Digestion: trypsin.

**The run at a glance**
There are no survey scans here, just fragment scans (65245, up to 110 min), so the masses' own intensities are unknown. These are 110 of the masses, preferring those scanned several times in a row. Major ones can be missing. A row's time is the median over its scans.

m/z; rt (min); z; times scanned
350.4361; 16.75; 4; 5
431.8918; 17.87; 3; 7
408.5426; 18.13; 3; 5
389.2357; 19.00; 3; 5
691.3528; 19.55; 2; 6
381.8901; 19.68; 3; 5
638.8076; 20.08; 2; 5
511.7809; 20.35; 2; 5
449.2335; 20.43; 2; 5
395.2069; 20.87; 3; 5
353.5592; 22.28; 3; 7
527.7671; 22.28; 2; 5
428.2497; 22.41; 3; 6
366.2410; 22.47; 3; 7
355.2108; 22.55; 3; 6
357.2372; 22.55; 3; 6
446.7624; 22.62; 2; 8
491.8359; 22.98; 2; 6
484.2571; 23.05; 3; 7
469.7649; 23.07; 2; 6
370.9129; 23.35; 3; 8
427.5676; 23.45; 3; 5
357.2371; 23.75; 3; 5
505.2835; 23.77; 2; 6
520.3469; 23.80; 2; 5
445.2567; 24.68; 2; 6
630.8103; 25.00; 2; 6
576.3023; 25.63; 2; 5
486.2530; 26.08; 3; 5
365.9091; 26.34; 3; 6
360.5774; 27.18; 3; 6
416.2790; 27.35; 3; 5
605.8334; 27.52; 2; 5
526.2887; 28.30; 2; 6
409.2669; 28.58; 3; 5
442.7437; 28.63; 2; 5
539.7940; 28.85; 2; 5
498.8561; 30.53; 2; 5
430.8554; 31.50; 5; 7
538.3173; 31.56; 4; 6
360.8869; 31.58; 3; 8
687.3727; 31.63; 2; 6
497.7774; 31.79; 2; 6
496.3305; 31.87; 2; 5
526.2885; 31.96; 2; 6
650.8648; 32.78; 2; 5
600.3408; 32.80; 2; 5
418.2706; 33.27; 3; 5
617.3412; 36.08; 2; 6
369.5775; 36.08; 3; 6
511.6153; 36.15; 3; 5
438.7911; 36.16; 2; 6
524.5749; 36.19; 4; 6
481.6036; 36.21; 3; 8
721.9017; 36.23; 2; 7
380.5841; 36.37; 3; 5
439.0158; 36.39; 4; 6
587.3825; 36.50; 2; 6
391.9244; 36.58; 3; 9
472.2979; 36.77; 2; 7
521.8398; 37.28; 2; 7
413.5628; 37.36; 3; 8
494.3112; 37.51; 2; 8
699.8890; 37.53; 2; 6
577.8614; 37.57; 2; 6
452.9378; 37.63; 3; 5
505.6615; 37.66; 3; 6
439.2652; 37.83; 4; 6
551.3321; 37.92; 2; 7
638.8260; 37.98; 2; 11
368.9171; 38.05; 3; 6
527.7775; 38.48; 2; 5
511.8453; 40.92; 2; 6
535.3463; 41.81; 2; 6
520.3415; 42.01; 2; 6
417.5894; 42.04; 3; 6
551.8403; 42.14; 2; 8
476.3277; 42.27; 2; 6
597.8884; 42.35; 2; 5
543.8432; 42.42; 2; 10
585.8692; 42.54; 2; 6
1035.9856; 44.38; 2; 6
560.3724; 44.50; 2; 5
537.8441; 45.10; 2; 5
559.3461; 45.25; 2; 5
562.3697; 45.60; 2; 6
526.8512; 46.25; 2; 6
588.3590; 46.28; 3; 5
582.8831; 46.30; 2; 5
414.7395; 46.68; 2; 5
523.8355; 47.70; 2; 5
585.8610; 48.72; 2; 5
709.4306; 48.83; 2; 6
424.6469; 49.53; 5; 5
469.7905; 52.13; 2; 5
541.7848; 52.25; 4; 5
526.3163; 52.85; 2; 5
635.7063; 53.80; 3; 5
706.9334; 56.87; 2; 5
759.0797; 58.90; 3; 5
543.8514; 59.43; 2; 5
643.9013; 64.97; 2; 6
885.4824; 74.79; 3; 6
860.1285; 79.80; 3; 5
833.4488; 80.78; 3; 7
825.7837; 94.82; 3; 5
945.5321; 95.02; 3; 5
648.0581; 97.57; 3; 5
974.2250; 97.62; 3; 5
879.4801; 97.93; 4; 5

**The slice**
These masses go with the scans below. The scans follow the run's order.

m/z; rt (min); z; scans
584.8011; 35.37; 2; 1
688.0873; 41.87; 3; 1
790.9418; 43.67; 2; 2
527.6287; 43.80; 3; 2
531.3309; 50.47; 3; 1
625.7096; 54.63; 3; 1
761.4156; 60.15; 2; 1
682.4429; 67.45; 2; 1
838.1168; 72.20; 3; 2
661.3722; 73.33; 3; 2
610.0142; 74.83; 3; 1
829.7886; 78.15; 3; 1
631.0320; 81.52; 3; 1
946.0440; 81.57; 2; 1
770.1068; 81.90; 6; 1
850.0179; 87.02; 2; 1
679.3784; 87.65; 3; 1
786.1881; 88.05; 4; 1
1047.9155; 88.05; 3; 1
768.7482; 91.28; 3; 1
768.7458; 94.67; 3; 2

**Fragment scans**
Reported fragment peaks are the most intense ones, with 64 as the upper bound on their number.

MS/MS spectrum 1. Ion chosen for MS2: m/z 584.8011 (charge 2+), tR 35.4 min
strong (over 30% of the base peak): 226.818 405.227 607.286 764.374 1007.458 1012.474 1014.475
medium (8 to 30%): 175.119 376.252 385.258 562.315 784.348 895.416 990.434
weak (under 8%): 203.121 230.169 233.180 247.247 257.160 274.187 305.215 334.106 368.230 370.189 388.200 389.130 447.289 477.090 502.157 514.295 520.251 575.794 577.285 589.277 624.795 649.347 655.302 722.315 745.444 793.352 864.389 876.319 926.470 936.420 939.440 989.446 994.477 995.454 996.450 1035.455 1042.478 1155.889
Assignment: (tmtpro)-AADSDMVR [99%]
Labelled peaks:
* 405.227 = y3
* 607.286 = y5
* 764.374 = b5
* 175.119 = y1
* 895.416 = b6
* 562.315 = b3
* 376.252 = b1
* 447.289 = b2
* 575.794 = precursor-H2O^2+
* 793.352 = y7
* 722.315 = y6
* 994.477 = b7
* 388.200 = y3-NH3
* 257.160 = y2-NH3
* 589.277 = y5-H2O
* 334.106 = SDM internal
* 274.187 = y2
* 520.251 = y4
* 389.130 = ADSD internal
* 649.347 = b4
* 305.215 = intact tag

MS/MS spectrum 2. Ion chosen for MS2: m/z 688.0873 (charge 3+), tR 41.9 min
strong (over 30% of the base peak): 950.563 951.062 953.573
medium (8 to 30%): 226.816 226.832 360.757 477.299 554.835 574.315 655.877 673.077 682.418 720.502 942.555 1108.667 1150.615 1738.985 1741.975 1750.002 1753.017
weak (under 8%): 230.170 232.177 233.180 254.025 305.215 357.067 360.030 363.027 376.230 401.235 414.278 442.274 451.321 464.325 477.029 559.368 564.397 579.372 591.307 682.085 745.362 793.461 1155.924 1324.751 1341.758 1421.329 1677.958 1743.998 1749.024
Assignment: unassigned

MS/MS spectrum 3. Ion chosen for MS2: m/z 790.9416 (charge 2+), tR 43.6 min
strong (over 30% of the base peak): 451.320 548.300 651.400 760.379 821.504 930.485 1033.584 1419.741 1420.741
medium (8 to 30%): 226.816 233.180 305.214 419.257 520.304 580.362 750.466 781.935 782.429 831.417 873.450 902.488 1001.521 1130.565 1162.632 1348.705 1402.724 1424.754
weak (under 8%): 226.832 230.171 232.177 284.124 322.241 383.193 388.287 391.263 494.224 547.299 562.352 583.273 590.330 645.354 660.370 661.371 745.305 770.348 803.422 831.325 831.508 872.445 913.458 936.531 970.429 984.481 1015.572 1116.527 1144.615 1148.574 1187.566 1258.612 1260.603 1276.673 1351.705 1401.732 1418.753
Assignment: (tmtpro)-NEPDAVAEK(tmtpro) [99%]
Labelled peaks:
* 548.300 = b2
* 1033.584 = y7
* 651.400 = y3
* 760.379 = b4
* 930.485 = b6
* 821.504 = y5
* 451.320 = y1
* 419.257 = b1
* 831.417 = b5
* 580.362 = y2
* 1130.565 = b8
* 520.304 = a2
* 1001.521 = b7
* 782.429 = precursor-NH3^2+
* 305.214 = intact tag
* 750.466 = y4
* 781.935 = precursor-H2O^2+
* 1162.632 = y8
* 902.488 = a6
* 936.531 = y6
* 391.263 = a1
* 284.124 = PDA internal
* 1144.615 = y8-H2O
* 645.354 = b3
* 803.422 = a5
* 1015.572 = y7-H2O
* 583.273 = PDAVAE internal
* 383.193 = PDAV internal
* 913.458 = b6-NH3
* 562.352 = y2-H2O

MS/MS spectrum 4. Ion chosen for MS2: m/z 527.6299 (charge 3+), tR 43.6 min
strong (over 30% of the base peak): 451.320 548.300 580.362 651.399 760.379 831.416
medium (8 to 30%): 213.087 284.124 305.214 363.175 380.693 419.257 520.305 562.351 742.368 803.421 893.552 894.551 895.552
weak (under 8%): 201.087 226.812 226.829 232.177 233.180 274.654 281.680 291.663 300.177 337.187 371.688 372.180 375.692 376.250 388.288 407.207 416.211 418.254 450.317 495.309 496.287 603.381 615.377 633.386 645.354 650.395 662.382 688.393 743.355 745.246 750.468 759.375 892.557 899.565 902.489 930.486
Same neutral mass as scan 3, in a different charge state and at about the same time. The peaks in common include that scan's b3, b4, b5, b6, y1, y2, y3 and y4.
Assignment: (tmtpro)-NEPDAVAEK(tmtpro) [99%]
Labelled peaks:
* 760.379 = b4
* 548.300 = b2
* 831.416 = b5
* 651.399 = y3
* 451.320 = y1
* 580.362 = y2
* 213.087 = PD internal
* 419.257 = b1
* 803.421 = a5
* 520.305 = a2
* 284.124 = PDA internal
* 562.351 = y2-H2O
* 305.214 = intact tag
* 742.368 = b4-H2O
* 281.680 = y2-H2O^2+
* 750.468 = y4
* 930.486 = b6
* 201.087 = AE internal
* 633.386 = y3-H2O
* 743.355 = b4-NH3
* 902.489 = a6
* 645.354 = b3

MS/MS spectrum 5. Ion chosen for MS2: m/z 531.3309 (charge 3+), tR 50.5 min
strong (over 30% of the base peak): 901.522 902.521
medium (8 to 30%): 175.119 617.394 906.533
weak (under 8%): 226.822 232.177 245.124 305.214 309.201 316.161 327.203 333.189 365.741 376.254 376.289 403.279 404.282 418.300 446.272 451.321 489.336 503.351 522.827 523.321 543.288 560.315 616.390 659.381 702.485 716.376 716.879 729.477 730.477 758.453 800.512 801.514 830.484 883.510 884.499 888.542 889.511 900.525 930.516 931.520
Assignment: (tmtpro)-LLTGELLTLASR selected as M+1 [30%]; else something else [70%]
Labelled peaks:
* 902.521 = y8
* 175.119 = y1
* 245.124 = y2-NH3
* 316.161 = y3-NH3
* 305.214 = intact tag
* 446.272 = y4
* 418.300 = b1
* 333.189 = y3

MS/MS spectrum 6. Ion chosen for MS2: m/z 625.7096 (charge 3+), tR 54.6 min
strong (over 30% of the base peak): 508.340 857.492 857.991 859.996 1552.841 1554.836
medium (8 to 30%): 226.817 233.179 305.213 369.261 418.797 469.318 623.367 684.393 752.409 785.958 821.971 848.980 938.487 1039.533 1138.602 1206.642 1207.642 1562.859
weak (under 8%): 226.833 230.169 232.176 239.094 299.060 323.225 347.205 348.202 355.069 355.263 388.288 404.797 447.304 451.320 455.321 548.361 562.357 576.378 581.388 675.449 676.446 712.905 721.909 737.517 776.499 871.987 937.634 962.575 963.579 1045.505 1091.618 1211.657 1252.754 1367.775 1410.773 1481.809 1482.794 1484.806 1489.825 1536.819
Assignment: (tmtpro)-K(tmtpro)VTWEDGK(tmtpro) [99%]
Labelled peaks:
* 508.340 = y2
* 684.393 = b6^2+
* 623.367 = y3
* 752.409 = y4
* 369.261 = b1^2+
* 1039.533 = y6
* 938.487 = y5
* 469.318 = b3^2+
* 305.213 = intact tag
* 1138.602 = y7
* 418.797 = b2^2+
* 451.320 = y1
* 737.517 = b1
* 1367.775 = b6
* 562.357 = b4^2+
* 712.905 = b7^2+
* 937.634 = b3
* 1252.754 = b5

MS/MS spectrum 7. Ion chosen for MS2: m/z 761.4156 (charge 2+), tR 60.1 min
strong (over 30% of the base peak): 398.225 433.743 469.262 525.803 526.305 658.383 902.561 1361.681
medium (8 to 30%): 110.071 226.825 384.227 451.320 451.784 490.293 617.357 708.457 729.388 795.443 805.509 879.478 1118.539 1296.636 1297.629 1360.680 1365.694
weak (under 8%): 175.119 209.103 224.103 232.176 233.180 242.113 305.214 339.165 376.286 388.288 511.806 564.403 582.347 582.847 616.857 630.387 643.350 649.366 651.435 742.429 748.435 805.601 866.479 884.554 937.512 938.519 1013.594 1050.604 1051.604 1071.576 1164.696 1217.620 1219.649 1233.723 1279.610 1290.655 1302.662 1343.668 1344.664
Assignment: (tmtpro)-VGGMVMPGSVQR [90%]
Labelled peaks:
* 1118.539 = y11
* 879.478 = b6
* 748.435 = b5
* 305.214 = intact tag
* 643.350 = y6
* 649.366 = b4
* 376.286 = a1
* 175.119 = y1
* 1219.649 = b10

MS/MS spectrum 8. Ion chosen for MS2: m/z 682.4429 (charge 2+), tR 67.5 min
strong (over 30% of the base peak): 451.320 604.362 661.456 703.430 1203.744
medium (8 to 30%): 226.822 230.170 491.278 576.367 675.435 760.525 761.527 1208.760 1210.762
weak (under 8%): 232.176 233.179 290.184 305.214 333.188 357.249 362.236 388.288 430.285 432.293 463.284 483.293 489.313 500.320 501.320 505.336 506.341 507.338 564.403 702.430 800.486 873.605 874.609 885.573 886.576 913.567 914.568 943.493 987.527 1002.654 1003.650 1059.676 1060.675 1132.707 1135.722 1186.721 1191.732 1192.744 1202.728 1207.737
Assignment: (tmtpro)-GELVPLK(tmtpro) [99%]
Labelled peaks:
* 661.456 = y3
* 703.430 = b4
* 604.362 = b3
* 451.320 = y1
* 491.278 = b2
* 675.435 = a4
* 760.525 = y4
* 576.367 = a3
* 362.236 = b1
* 305.214 = intact tag
* 564.403 = y2
* 463.284 = a2
* 913.567 = b6
* 873.605 = y5
* 800.486 = b5
* 885.573 = a6
* 1002.654 = y6

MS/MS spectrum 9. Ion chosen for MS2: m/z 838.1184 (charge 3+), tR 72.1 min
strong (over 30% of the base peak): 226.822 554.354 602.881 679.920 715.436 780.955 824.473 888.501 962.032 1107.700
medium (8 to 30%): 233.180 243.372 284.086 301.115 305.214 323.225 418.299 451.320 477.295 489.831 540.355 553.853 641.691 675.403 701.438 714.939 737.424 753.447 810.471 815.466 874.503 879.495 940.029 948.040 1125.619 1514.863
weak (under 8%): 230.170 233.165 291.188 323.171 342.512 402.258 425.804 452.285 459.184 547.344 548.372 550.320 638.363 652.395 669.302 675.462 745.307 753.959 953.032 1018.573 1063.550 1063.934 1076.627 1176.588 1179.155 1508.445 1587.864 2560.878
Assignment: (tmtpro)-LK(tmtpro)QEPPGAMSQFINGESA [99%]
Labelled peaks:
* 554.354 = b4^2+
* 715.436 = b8^2+
* 888.501 = b11^2+
* 780.955 = b9^2+
* 1107.700 = b4
* 824.473 = b10^2+
* 679.920 = b7^2+
* 962.032 = b12^2+
* 602.881 = b5^2+
* 879.495 = b11-H2O^2+
* 815.466 = b10-H2O^2+
* 301.115 = NGE internal
* 305.214 = intact tag
* 489.831 = b3^2+
* 418.299 = b1
* 953.032 = b12-H2O^2+
* 323.171 = PPGA internal
* 425.804 = b2^2+
* 1018.573 = b13^2+
* 459.184 = y5-H2O

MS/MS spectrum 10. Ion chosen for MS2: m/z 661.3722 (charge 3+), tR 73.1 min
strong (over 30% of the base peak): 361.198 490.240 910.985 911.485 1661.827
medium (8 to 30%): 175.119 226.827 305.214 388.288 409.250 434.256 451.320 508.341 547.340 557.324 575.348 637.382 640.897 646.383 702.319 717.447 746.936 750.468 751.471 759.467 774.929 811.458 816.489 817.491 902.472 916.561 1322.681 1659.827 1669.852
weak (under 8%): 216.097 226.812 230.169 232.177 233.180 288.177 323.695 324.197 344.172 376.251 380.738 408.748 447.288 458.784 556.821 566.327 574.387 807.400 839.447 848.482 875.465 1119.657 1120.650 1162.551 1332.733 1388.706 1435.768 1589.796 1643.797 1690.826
Assignment: (tmtpro)-ELLGMK(tmtpro)PDEWR [99%]
Labelled peaks:
* 490.240 = y3
* 361.198 = y2
* 702.319 = y5
* 640.897 = b6^2+
* 434.256 = b1
* 175.119 = y1
* 746.936 = b8^2+
* 547.340 = b2
* 305.214 = intact tag
* 1322.681 = y8
* 774.929 = y10^2+
* 811.458 = b9^2+
* 717.447 = b4
* 1435.768 = y9
* 848.482 = b5
* 344.172 = y2-NH3
Apparently also in the isolation window: (tmtpro)-AAQALGVNTVLEGK(tmtpro) [z=3] - b2 447.288, y1 451.320, y2 508.341, b3 575.348, y3 637.382, b4 646.383, y4 750.468, b5 759.467, b6 816.489

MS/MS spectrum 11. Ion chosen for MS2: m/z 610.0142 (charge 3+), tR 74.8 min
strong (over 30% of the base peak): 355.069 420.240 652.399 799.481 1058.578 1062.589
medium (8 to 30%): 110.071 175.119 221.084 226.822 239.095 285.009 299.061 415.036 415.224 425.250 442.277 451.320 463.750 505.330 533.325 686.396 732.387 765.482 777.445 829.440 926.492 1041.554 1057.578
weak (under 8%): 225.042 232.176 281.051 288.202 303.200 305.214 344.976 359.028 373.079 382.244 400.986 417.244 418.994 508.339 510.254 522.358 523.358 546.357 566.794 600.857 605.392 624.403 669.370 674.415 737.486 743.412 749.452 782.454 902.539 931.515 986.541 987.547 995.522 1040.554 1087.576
Assignment: (tmtpro)-TVFIHPPSIDELR [99%]
Labelled peaks:
* 652.399 = b3
* 926.492 = y8
* 765.482 = b4
* 829.440 = y7
* 110.071 = immonium H
* 175.119 = y1
* 463.750 = y8^2+
* 505.330 = b2
* 415.224 = y7^2+
* 732.387 = y6
* 417.244 = y3
* 288.202 = y2
* 624.403 = a3
* 305.214 = intact tag
* 737.486 = a4
* 510.254 = PPSID internal
* 902.539 = b5
Apparently also in the isolation window: (tmtpro)-DIPFPGLR [z=2] - y4 442.277, b2 533.325, y6 686.396, b4 777.445, y7 799.481, b6 931.515

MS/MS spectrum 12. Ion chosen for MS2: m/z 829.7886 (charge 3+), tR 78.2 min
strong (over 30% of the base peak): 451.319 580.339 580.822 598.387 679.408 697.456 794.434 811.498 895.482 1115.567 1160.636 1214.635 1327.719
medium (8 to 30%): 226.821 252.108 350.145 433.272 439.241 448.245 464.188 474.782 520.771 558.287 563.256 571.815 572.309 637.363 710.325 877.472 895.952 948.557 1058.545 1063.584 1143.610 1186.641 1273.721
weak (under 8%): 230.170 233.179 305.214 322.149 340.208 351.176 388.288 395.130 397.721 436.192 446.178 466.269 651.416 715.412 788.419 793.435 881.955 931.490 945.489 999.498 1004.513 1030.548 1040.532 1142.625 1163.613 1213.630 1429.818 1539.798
Assignment: (tmtpro)-QFVDTYGVIPDHNVFK(tmtpro) [99%]
Labelled peaks:
* 1115.567 = b7
* 598.387 = y2
* 1160.636 = y7
* 1214.635 = b8
* 580.822 = y7^2+
* 794.434 = b4
* 895.482 = b5
* 811.498 = y4
* 697.456 = y3
* 451.319 = y1
* 1327.719 = b9
* 679.408 = b3
* 580.339 = b2
* 433.272 = b1
* 474.782 = y5^2+
* 948.557 = y5
* 464.188 = PDHN internal
* 1058.545 = b6
* 563.256 = PDHNV internal
* 1186.641 = a8
* 877.472 = b5-H2O
* 350.145 = PDH internal
* 895.952 = b13^2+
* 637.363 = y8^2+
* 571.815 = y7-H2O^2+
* 710.325 = PDHNVF internal
* 572.309 = y7-NH3^2+
* 252.108 = HN internal
* 1063.584 = y6
* 1273.721 = y8
* 1143.610 = y7-NH3
* 1539.798 = b11
* 305.214 = intact tag
* 1040.532 = b6-H2O
* 1142.625 = y7-H2O
* 945.489 = b14^2+
* 351.176 = HNV internal
* 466.269 = y5-NH3^2+
* 1030.548 = a6
* 651.416 = a3
* 1429.818 = y10
* 715.412 = y10^2+
* 788.419 = y11-NH3^2+

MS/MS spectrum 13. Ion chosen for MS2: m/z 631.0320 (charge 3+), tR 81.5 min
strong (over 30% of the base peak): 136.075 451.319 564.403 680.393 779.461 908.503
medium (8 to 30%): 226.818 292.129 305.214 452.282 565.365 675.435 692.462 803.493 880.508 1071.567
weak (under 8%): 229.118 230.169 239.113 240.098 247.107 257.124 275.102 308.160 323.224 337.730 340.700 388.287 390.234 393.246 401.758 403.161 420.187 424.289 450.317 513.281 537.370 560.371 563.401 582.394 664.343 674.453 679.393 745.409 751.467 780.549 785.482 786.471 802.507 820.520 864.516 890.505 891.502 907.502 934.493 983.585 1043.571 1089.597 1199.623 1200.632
Assignment: (tmtpro)-FLDVEYQQLK(tmtpro) [99%]
Labelled peaks:
* 680.393 = b3
* 451.319 = y1
* 908.503 = b5
* 564.403 = y2
* 136.075 = immonium Y
* 779.461 = b4
* 692.462 = y3
* 452.282 = b1
* 292.129 = YQ internal
* 675.435 = y3-NH3
* 565.365 = b2
* 1071.567 = b6
* 803.493 = y4-NH3
* 880.508 = a5
* 305.214 = intact tag
* 751.467 = a4
* 820.520 = y4
* 674.453 = y3-H2O
* 424.289 = a1
* 257.124 = QQ internal
* 1043.571 = a6
* 229.118 = LD internal
* 420.187 = YQQ internal
* 1200.632 = b7 M+1
* 983.585 = y5
* 1199.623 = b7
* 537.370 = a2
* 802.507 = y4-H2O

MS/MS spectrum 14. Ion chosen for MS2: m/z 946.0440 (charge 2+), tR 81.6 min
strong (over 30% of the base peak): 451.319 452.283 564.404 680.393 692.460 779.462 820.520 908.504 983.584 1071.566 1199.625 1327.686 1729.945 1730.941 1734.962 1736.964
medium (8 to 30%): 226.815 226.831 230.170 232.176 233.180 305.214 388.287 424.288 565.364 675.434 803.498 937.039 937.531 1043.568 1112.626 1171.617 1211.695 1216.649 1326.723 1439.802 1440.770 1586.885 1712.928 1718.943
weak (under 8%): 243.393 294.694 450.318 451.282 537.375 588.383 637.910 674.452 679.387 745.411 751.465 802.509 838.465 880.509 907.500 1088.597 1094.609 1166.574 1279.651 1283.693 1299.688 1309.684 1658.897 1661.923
The same neutral mass as scan 13, in a different charge state and at about the same time. The peaks in common include that scan's b5, b6, b7, y1, y2, y3, y4 and y5.
Assignment: (tmtpro)-FLDVEYQQLK(tmtpro) [99%]
Labelled peaks:
* 680.393 = b3
* 451.319 = y1
* 908.504 = b5
* 452.283 = b1
* 564.404 = y2
* 1199.625 = b7
* 692.460 = y3
* 779.462 = b4
* 1071.566 = b6
* 1327.686 = b8
* 820.520 = y4
* 983.584 = y5
* 565.364 = b2
* 1211.695 = y7
* 305.214 = intact tag
* 1112.626 = y6
* 1440.770 = b9
* 424.288 = a1
* 1439.802 = y9
* 1326.723 = y8
* 937.531 = precursor-NH3^2+
* 803.498 = y4-NH3
* 675.434 = y3-NH3
* 937.039 = precursor-H2O^2+
* 1043.568 = a6
* 880.509 = a5
* 537.375 = a2
* 751.465 = a4
* 1094.609 = y6-H2O
* 1299.688 = a8
* 1309.684 = b8-H2O
* 674.452 = y3-H2O
* 802.509 = y4-H2O

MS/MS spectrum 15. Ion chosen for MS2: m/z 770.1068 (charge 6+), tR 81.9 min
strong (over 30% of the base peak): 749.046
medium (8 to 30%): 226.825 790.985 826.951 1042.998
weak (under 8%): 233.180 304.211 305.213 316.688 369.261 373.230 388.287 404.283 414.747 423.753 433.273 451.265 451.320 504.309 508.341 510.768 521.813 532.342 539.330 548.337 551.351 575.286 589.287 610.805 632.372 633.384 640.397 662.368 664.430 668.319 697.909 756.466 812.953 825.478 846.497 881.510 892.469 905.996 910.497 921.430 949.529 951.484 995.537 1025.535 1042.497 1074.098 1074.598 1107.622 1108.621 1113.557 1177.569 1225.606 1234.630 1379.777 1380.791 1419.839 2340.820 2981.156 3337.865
Assignment: (tmtpro)-GAVTVDK(tmtpro)DEEPFNTNFDK(tmtpro)IPGLK(tmtpro)PAFDK(tmtpro) selected as M+2 [90%]
Labelled peaks:
* 790.985 = y9^2+
* 826.951 = b10^2+
* 451.320 = y1
* 305.213 = intact tag
* 881.510 = y5
* 532.342 = b3
* 697.909 = b8^2+
* 640.397 = b7^2+
* 633.384 = b4
* 548.337 = y2-H2O
* 433.273 = b2

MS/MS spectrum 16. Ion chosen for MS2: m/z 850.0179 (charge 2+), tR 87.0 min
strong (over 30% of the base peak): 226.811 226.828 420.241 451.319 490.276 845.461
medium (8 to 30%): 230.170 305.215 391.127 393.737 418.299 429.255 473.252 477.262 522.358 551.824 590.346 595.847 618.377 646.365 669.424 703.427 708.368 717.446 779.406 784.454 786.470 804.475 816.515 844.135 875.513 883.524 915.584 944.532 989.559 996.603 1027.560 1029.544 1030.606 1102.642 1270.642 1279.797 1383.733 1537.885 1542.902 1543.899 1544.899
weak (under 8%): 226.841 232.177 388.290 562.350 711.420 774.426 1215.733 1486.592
Assignment: (tmtpro)-N(deam)GILLVDFAK(tmtpro) [99%]
Labelled peaks:
* 420.241 = b1
* 451.319 = y1
* 669.424 = y3
* 784.454 = y4
* 1279.797 = y9
* 703.427 = b4
* 816.515 = b5
* 883.524 = y5
* 590.346 = b3
* 522.358 = y2
* 305.215 = intact tag
* 1030.606 = b7
* 915.584 = b6
* 477.262 = b2
* 996.603 = y6
* 562.350 = a3

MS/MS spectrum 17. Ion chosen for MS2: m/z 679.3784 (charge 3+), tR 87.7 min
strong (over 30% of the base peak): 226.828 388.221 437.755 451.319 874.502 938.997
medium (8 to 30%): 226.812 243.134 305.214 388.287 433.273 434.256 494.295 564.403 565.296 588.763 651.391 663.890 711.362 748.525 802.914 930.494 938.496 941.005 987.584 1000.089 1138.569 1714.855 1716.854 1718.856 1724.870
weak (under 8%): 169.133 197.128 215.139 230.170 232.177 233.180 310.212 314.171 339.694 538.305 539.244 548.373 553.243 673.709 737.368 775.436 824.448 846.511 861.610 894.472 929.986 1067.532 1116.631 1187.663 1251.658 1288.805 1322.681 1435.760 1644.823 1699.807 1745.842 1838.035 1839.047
Assignment: no confident match

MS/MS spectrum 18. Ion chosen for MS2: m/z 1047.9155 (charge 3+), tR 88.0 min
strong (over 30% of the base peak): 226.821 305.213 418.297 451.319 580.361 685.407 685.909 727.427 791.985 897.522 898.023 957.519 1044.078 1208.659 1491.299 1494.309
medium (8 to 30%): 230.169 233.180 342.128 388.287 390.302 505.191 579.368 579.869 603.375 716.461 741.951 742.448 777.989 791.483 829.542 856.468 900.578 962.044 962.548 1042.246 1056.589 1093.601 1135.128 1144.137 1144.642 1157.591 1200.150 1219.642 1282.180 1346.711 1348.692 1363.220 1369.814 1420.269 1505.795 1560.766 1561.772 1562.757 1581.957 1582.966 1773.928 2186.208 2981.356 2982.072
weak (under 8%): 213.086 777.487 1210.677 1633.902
Assignment: (tmtpro)-LGQLLATRPDLVPDEYVTEFEK(tmtpro) [99%]
Labelled peaks:
* 685.909 = b10^2+ M+1
* 451.319 = y1
* 685.407 = b10^2+
* 727.427 = y3
* 898.023 = b14^2+ M+1
* 418.297 = b1
* 957.519 = y5
* 897.522 = b14^2+
* 580.361 = y2
* 305.213 = intact tag
* 962.548 = b15^2+ M+1
* 856.468 = y4
* 791.483 = b12^2+
* 1561.772 = y10 M+1
* 603.375 = b3
* 1348.692 = y8
* 1560.766 = y10
* 829.542 = b5
* 716.461 = b4
* 742.448 = b11^2+ M+1
* 1042.246 = precursor-NH3^3+
* 1582.966 = b12 M+1
* 741.951 = b11^2+
* 962.044 = b15^2+
* 1369.814 = b10
* 1056.589 = y6
* 390.302 = a1
* 579.869 = b8^2+ M+1
* 579.368 = b8^2+
* 900.578 = b6
* 1581.957 = b12
* 1135.128 = b18-NH3^2+
* 1219.642 = y7
* 342.128 = PDE internal
* 505.191 = PDEY internal

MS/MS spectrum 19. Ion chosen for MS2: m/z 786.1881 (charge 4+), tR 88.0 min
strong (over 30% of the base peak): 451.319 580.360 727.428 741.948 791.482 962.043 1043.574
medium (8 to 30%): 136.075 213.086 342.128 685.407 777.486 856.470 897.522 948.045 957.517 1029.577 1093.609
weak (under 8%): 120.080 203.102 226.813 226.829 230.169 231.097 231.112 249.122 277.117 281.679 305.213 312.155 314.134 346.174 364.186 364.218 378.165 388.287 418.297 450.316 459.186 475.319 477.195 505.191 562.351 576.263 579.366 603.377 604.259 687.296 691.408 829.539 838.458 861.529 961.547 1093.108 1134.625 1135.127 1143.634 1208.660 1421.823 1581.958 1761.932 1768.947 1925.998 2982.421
Same neutral mass as scan 18, in a different charge state and at about the same time. The peaks in common include scan 18's b12^2+, b14^2+, b15^2+, y1, y2, y3, y4 and y5.
Assignment: (tmtpro)-LGQLLATRPDLVPDEYVTEFEK(tmtpro) [99%]
Labelled peaks:
* 791.482 = b12^2+
* 962.043 = b15^2+
* 580.360 = y2
* 727.428 = y3
* 451.319 = y1
* 1043.574 = b16^2+
* 741.948 = b11^2+
* 897.522 = b14^2+
* 136.075 = immonium Y
* 685.407 = b10^2+
* 342.128 = PDE internal
* 957.517 = y5
* 856.470 = y4
* 213.086 = PD internal
* 1093.609 = b17^2+ M+1
* 231.097 = TE internal
* 579.366 = b8^2+
* 562.351 = y2-H2O
* 1093.108 = b17^2+
* 505.191 = PDEY internal
* 603.377 = b3
* 1135.127 = b18-NH3^2+
* 203.102 = TE-CO internal
* 120.080 = immonium F
* 346.174 = YVT-H2O internal
* 418.297 = b1
* 249.122 = EF-CO internal
* 1581.958 = b12
* 305.213 = intact tag
* 838.458 = y4-H2O
* 364.218 = y3^2+
* 277.117 = EF internal
* 1134.625 = b18-H2O^2+
* 829.539 = b5
* 378.165 = TEF internal
* 281.679 = y2-H2O^2+
* 604.259 = PDEYV internal
* 312.155 = VPD internal
* 364.186 = YVT internal
* 1143.634 = b18^2+
* 475.319 = b2

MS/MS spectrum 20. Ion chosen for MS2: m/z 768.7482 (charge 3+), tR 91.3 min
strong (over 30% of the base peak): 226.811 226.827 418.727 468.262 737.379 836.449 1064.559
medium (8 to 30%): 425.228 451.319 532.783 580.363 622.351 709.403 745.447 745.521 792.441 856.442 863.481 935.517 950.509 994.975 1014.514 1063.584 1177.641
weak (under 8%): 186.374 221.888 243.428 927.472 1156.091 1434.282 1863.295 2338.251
Assignment: (tmtpro)-SVMDVVELISAM(ox)EEK(tmtpro) [99%]
Labelled peaks:
* 836.449 = b5
* 737.379 = b4
* 1064.559 = b7
* 451.319 = y1
* 709.403 = y3
* 950.509 = y6-CH4SO
* 580.363 = y2
* 856.442 = y4
* 1014.514 = y6
* 935.517 = b6
* 1177.641 = b8
* 863.481 = y5-CH4SO
* 792.441 = y4-CH4SO
* 622.351 = b3
* 927.472 = y5

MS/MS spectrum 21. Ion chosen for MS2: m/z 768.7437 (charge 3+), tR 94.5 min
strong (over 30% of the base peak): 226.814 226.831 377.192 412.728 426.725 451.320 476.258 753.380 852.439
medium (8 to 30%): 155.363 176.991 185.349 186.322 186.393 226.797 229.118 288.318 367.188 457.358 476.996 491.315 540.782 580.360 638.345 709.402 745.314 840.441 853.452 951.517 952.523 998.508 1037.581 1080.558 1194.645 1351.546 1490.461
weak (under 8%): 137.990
Same precursor as scan 20, but 3 min later. A modification may sit on another residue here, which would move the fragments between the two sites. The peaks in common include scan 20's y1, y2 and y3.
Assignment: (tmtpro)-SVM(ox)DVVELISAMEEK(tmtpro) [90%]
Labelled peaks:
* 852.439 = b5
* 753.380 = b4
* 451.320 = y1
* 580.360 = y2
* 1080.558 = b7
* 840.441 = y4
* 709.402 = y3
* 998.508 = y6
* 638.345 = b3
* 952.523 = b6 M+1
* 951.517 = b6
* 491.315 = b2

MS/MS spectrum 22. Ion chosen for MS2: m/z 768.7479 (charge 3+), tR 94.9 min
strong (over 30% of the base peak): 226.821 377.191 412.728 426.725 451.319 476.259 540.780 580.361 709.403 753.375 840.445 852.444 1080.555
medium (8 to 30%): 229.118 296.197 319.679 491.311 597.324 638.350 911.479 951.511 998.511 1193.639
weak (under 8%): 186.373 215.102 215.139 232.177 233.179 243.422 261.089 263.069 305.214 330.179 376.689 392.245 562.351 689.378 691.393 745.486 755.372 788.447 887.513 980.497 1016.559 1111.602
The same precursor as scan 20, but 4 min later. A modification may sit on another residue here, which would move the fragments between the two sites. The peaks in common include that scan's y1, y2 and y3.
Assignment: (tmtpro)-SVM(ox)DVVELISAMEEK(tmtpro) [99%]
Labelled peaks:
* 753.375 = b4
* 852.444 = b5
* 1080.555 = b7
* 580.361 = y2
* 451.319 = y1
* 709.403 = y3
* 840.445 = y4
* 998.511 = y6
* 951.511 = b6
* 229.118 = VE internal
* 911.479 = y5
* 491.311 = b2
* 638.350 = b3
* 1193.639 = b8
* 562.351 = y2-H2O
* 392.245 = b1
* 305.214 = intact tag
* 1016.559 = b7-CH4SO
* 788.447 = b5-CH4SO
* 689.378 = b4-CH4SO
* 980.497 = y6-H2O
* 261.089 = ME internal
* 691.393 = y3-H2O
* 887.513 = b6-CH4SO
* 1111.602 = y7
* 263.069 = M(ox)D internal
* 215.102 = DV internal

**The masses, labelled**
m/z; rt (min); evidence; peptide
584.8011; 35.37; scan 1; (tmtpro)-AADSDMVR
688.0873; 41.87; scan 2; no label
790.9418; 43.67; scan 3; (tmtpro)-NEPDAVAEK(tmtpro)
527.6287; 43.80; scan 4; (tmtpro)-NEPDAVAEK(tmtpro)
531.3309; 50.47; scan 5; (tmtpro)-LLTGELLTLASR selected as M+1 (only a guess)
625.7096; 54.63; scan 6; (tmtpro)-K(tmtpro)VTWEDGK(tmtpro)
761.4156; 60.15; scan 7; (tmtpro)-VGGMVMPGSVQR
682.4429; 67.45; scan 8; (tmtpro)-GELVPLK(tmtpro)
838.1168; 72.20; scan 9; (tmtpro)-LK(tmtpro)QEPPGAMSQFINGESA
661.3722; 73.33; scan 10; (tmtpro)-ELLGMK(tmtpro)PDEWR
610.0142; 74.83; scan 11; (tmtpro)-TVFIHPPSIDELR
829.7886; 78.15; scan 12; (tmtpro)-QFVDTYGVIPDHNVFK(tmtpro)
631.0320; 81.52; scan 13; (tmtpro)-FLDVEYQQLK(tmtpro)
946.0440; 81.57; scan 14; (tmtpro)-FLDVEYQQLK(tmtpro)
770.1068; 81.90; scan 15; (tmtpro)-GAVTVDK(tmtpro)DEEPFNTNFDK(tmtpro)IPGLK(tmtpro)PAFDK(tmtpro) selected as M+2
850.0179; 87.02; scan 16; (tmtpro)-N(deam)GILLVDFAK(tmtpro)
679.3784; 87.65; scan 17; no label
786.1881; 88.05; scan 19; (tmtpro)-LGQLLATRPDLVPDEYVTEFEK(tmtpro)
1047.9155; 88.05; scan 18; (tmtpro)-LGQLLATRPDLVPDEYVTEFEK(tmtpro)
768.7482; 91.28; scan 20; (tmtpro)-SVMDVVELISAM(ox)EEK(tmtpro)
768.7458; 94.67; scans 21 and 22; (tmtpro)-SVM(ox)DVVELISAMEEK(tmtpro)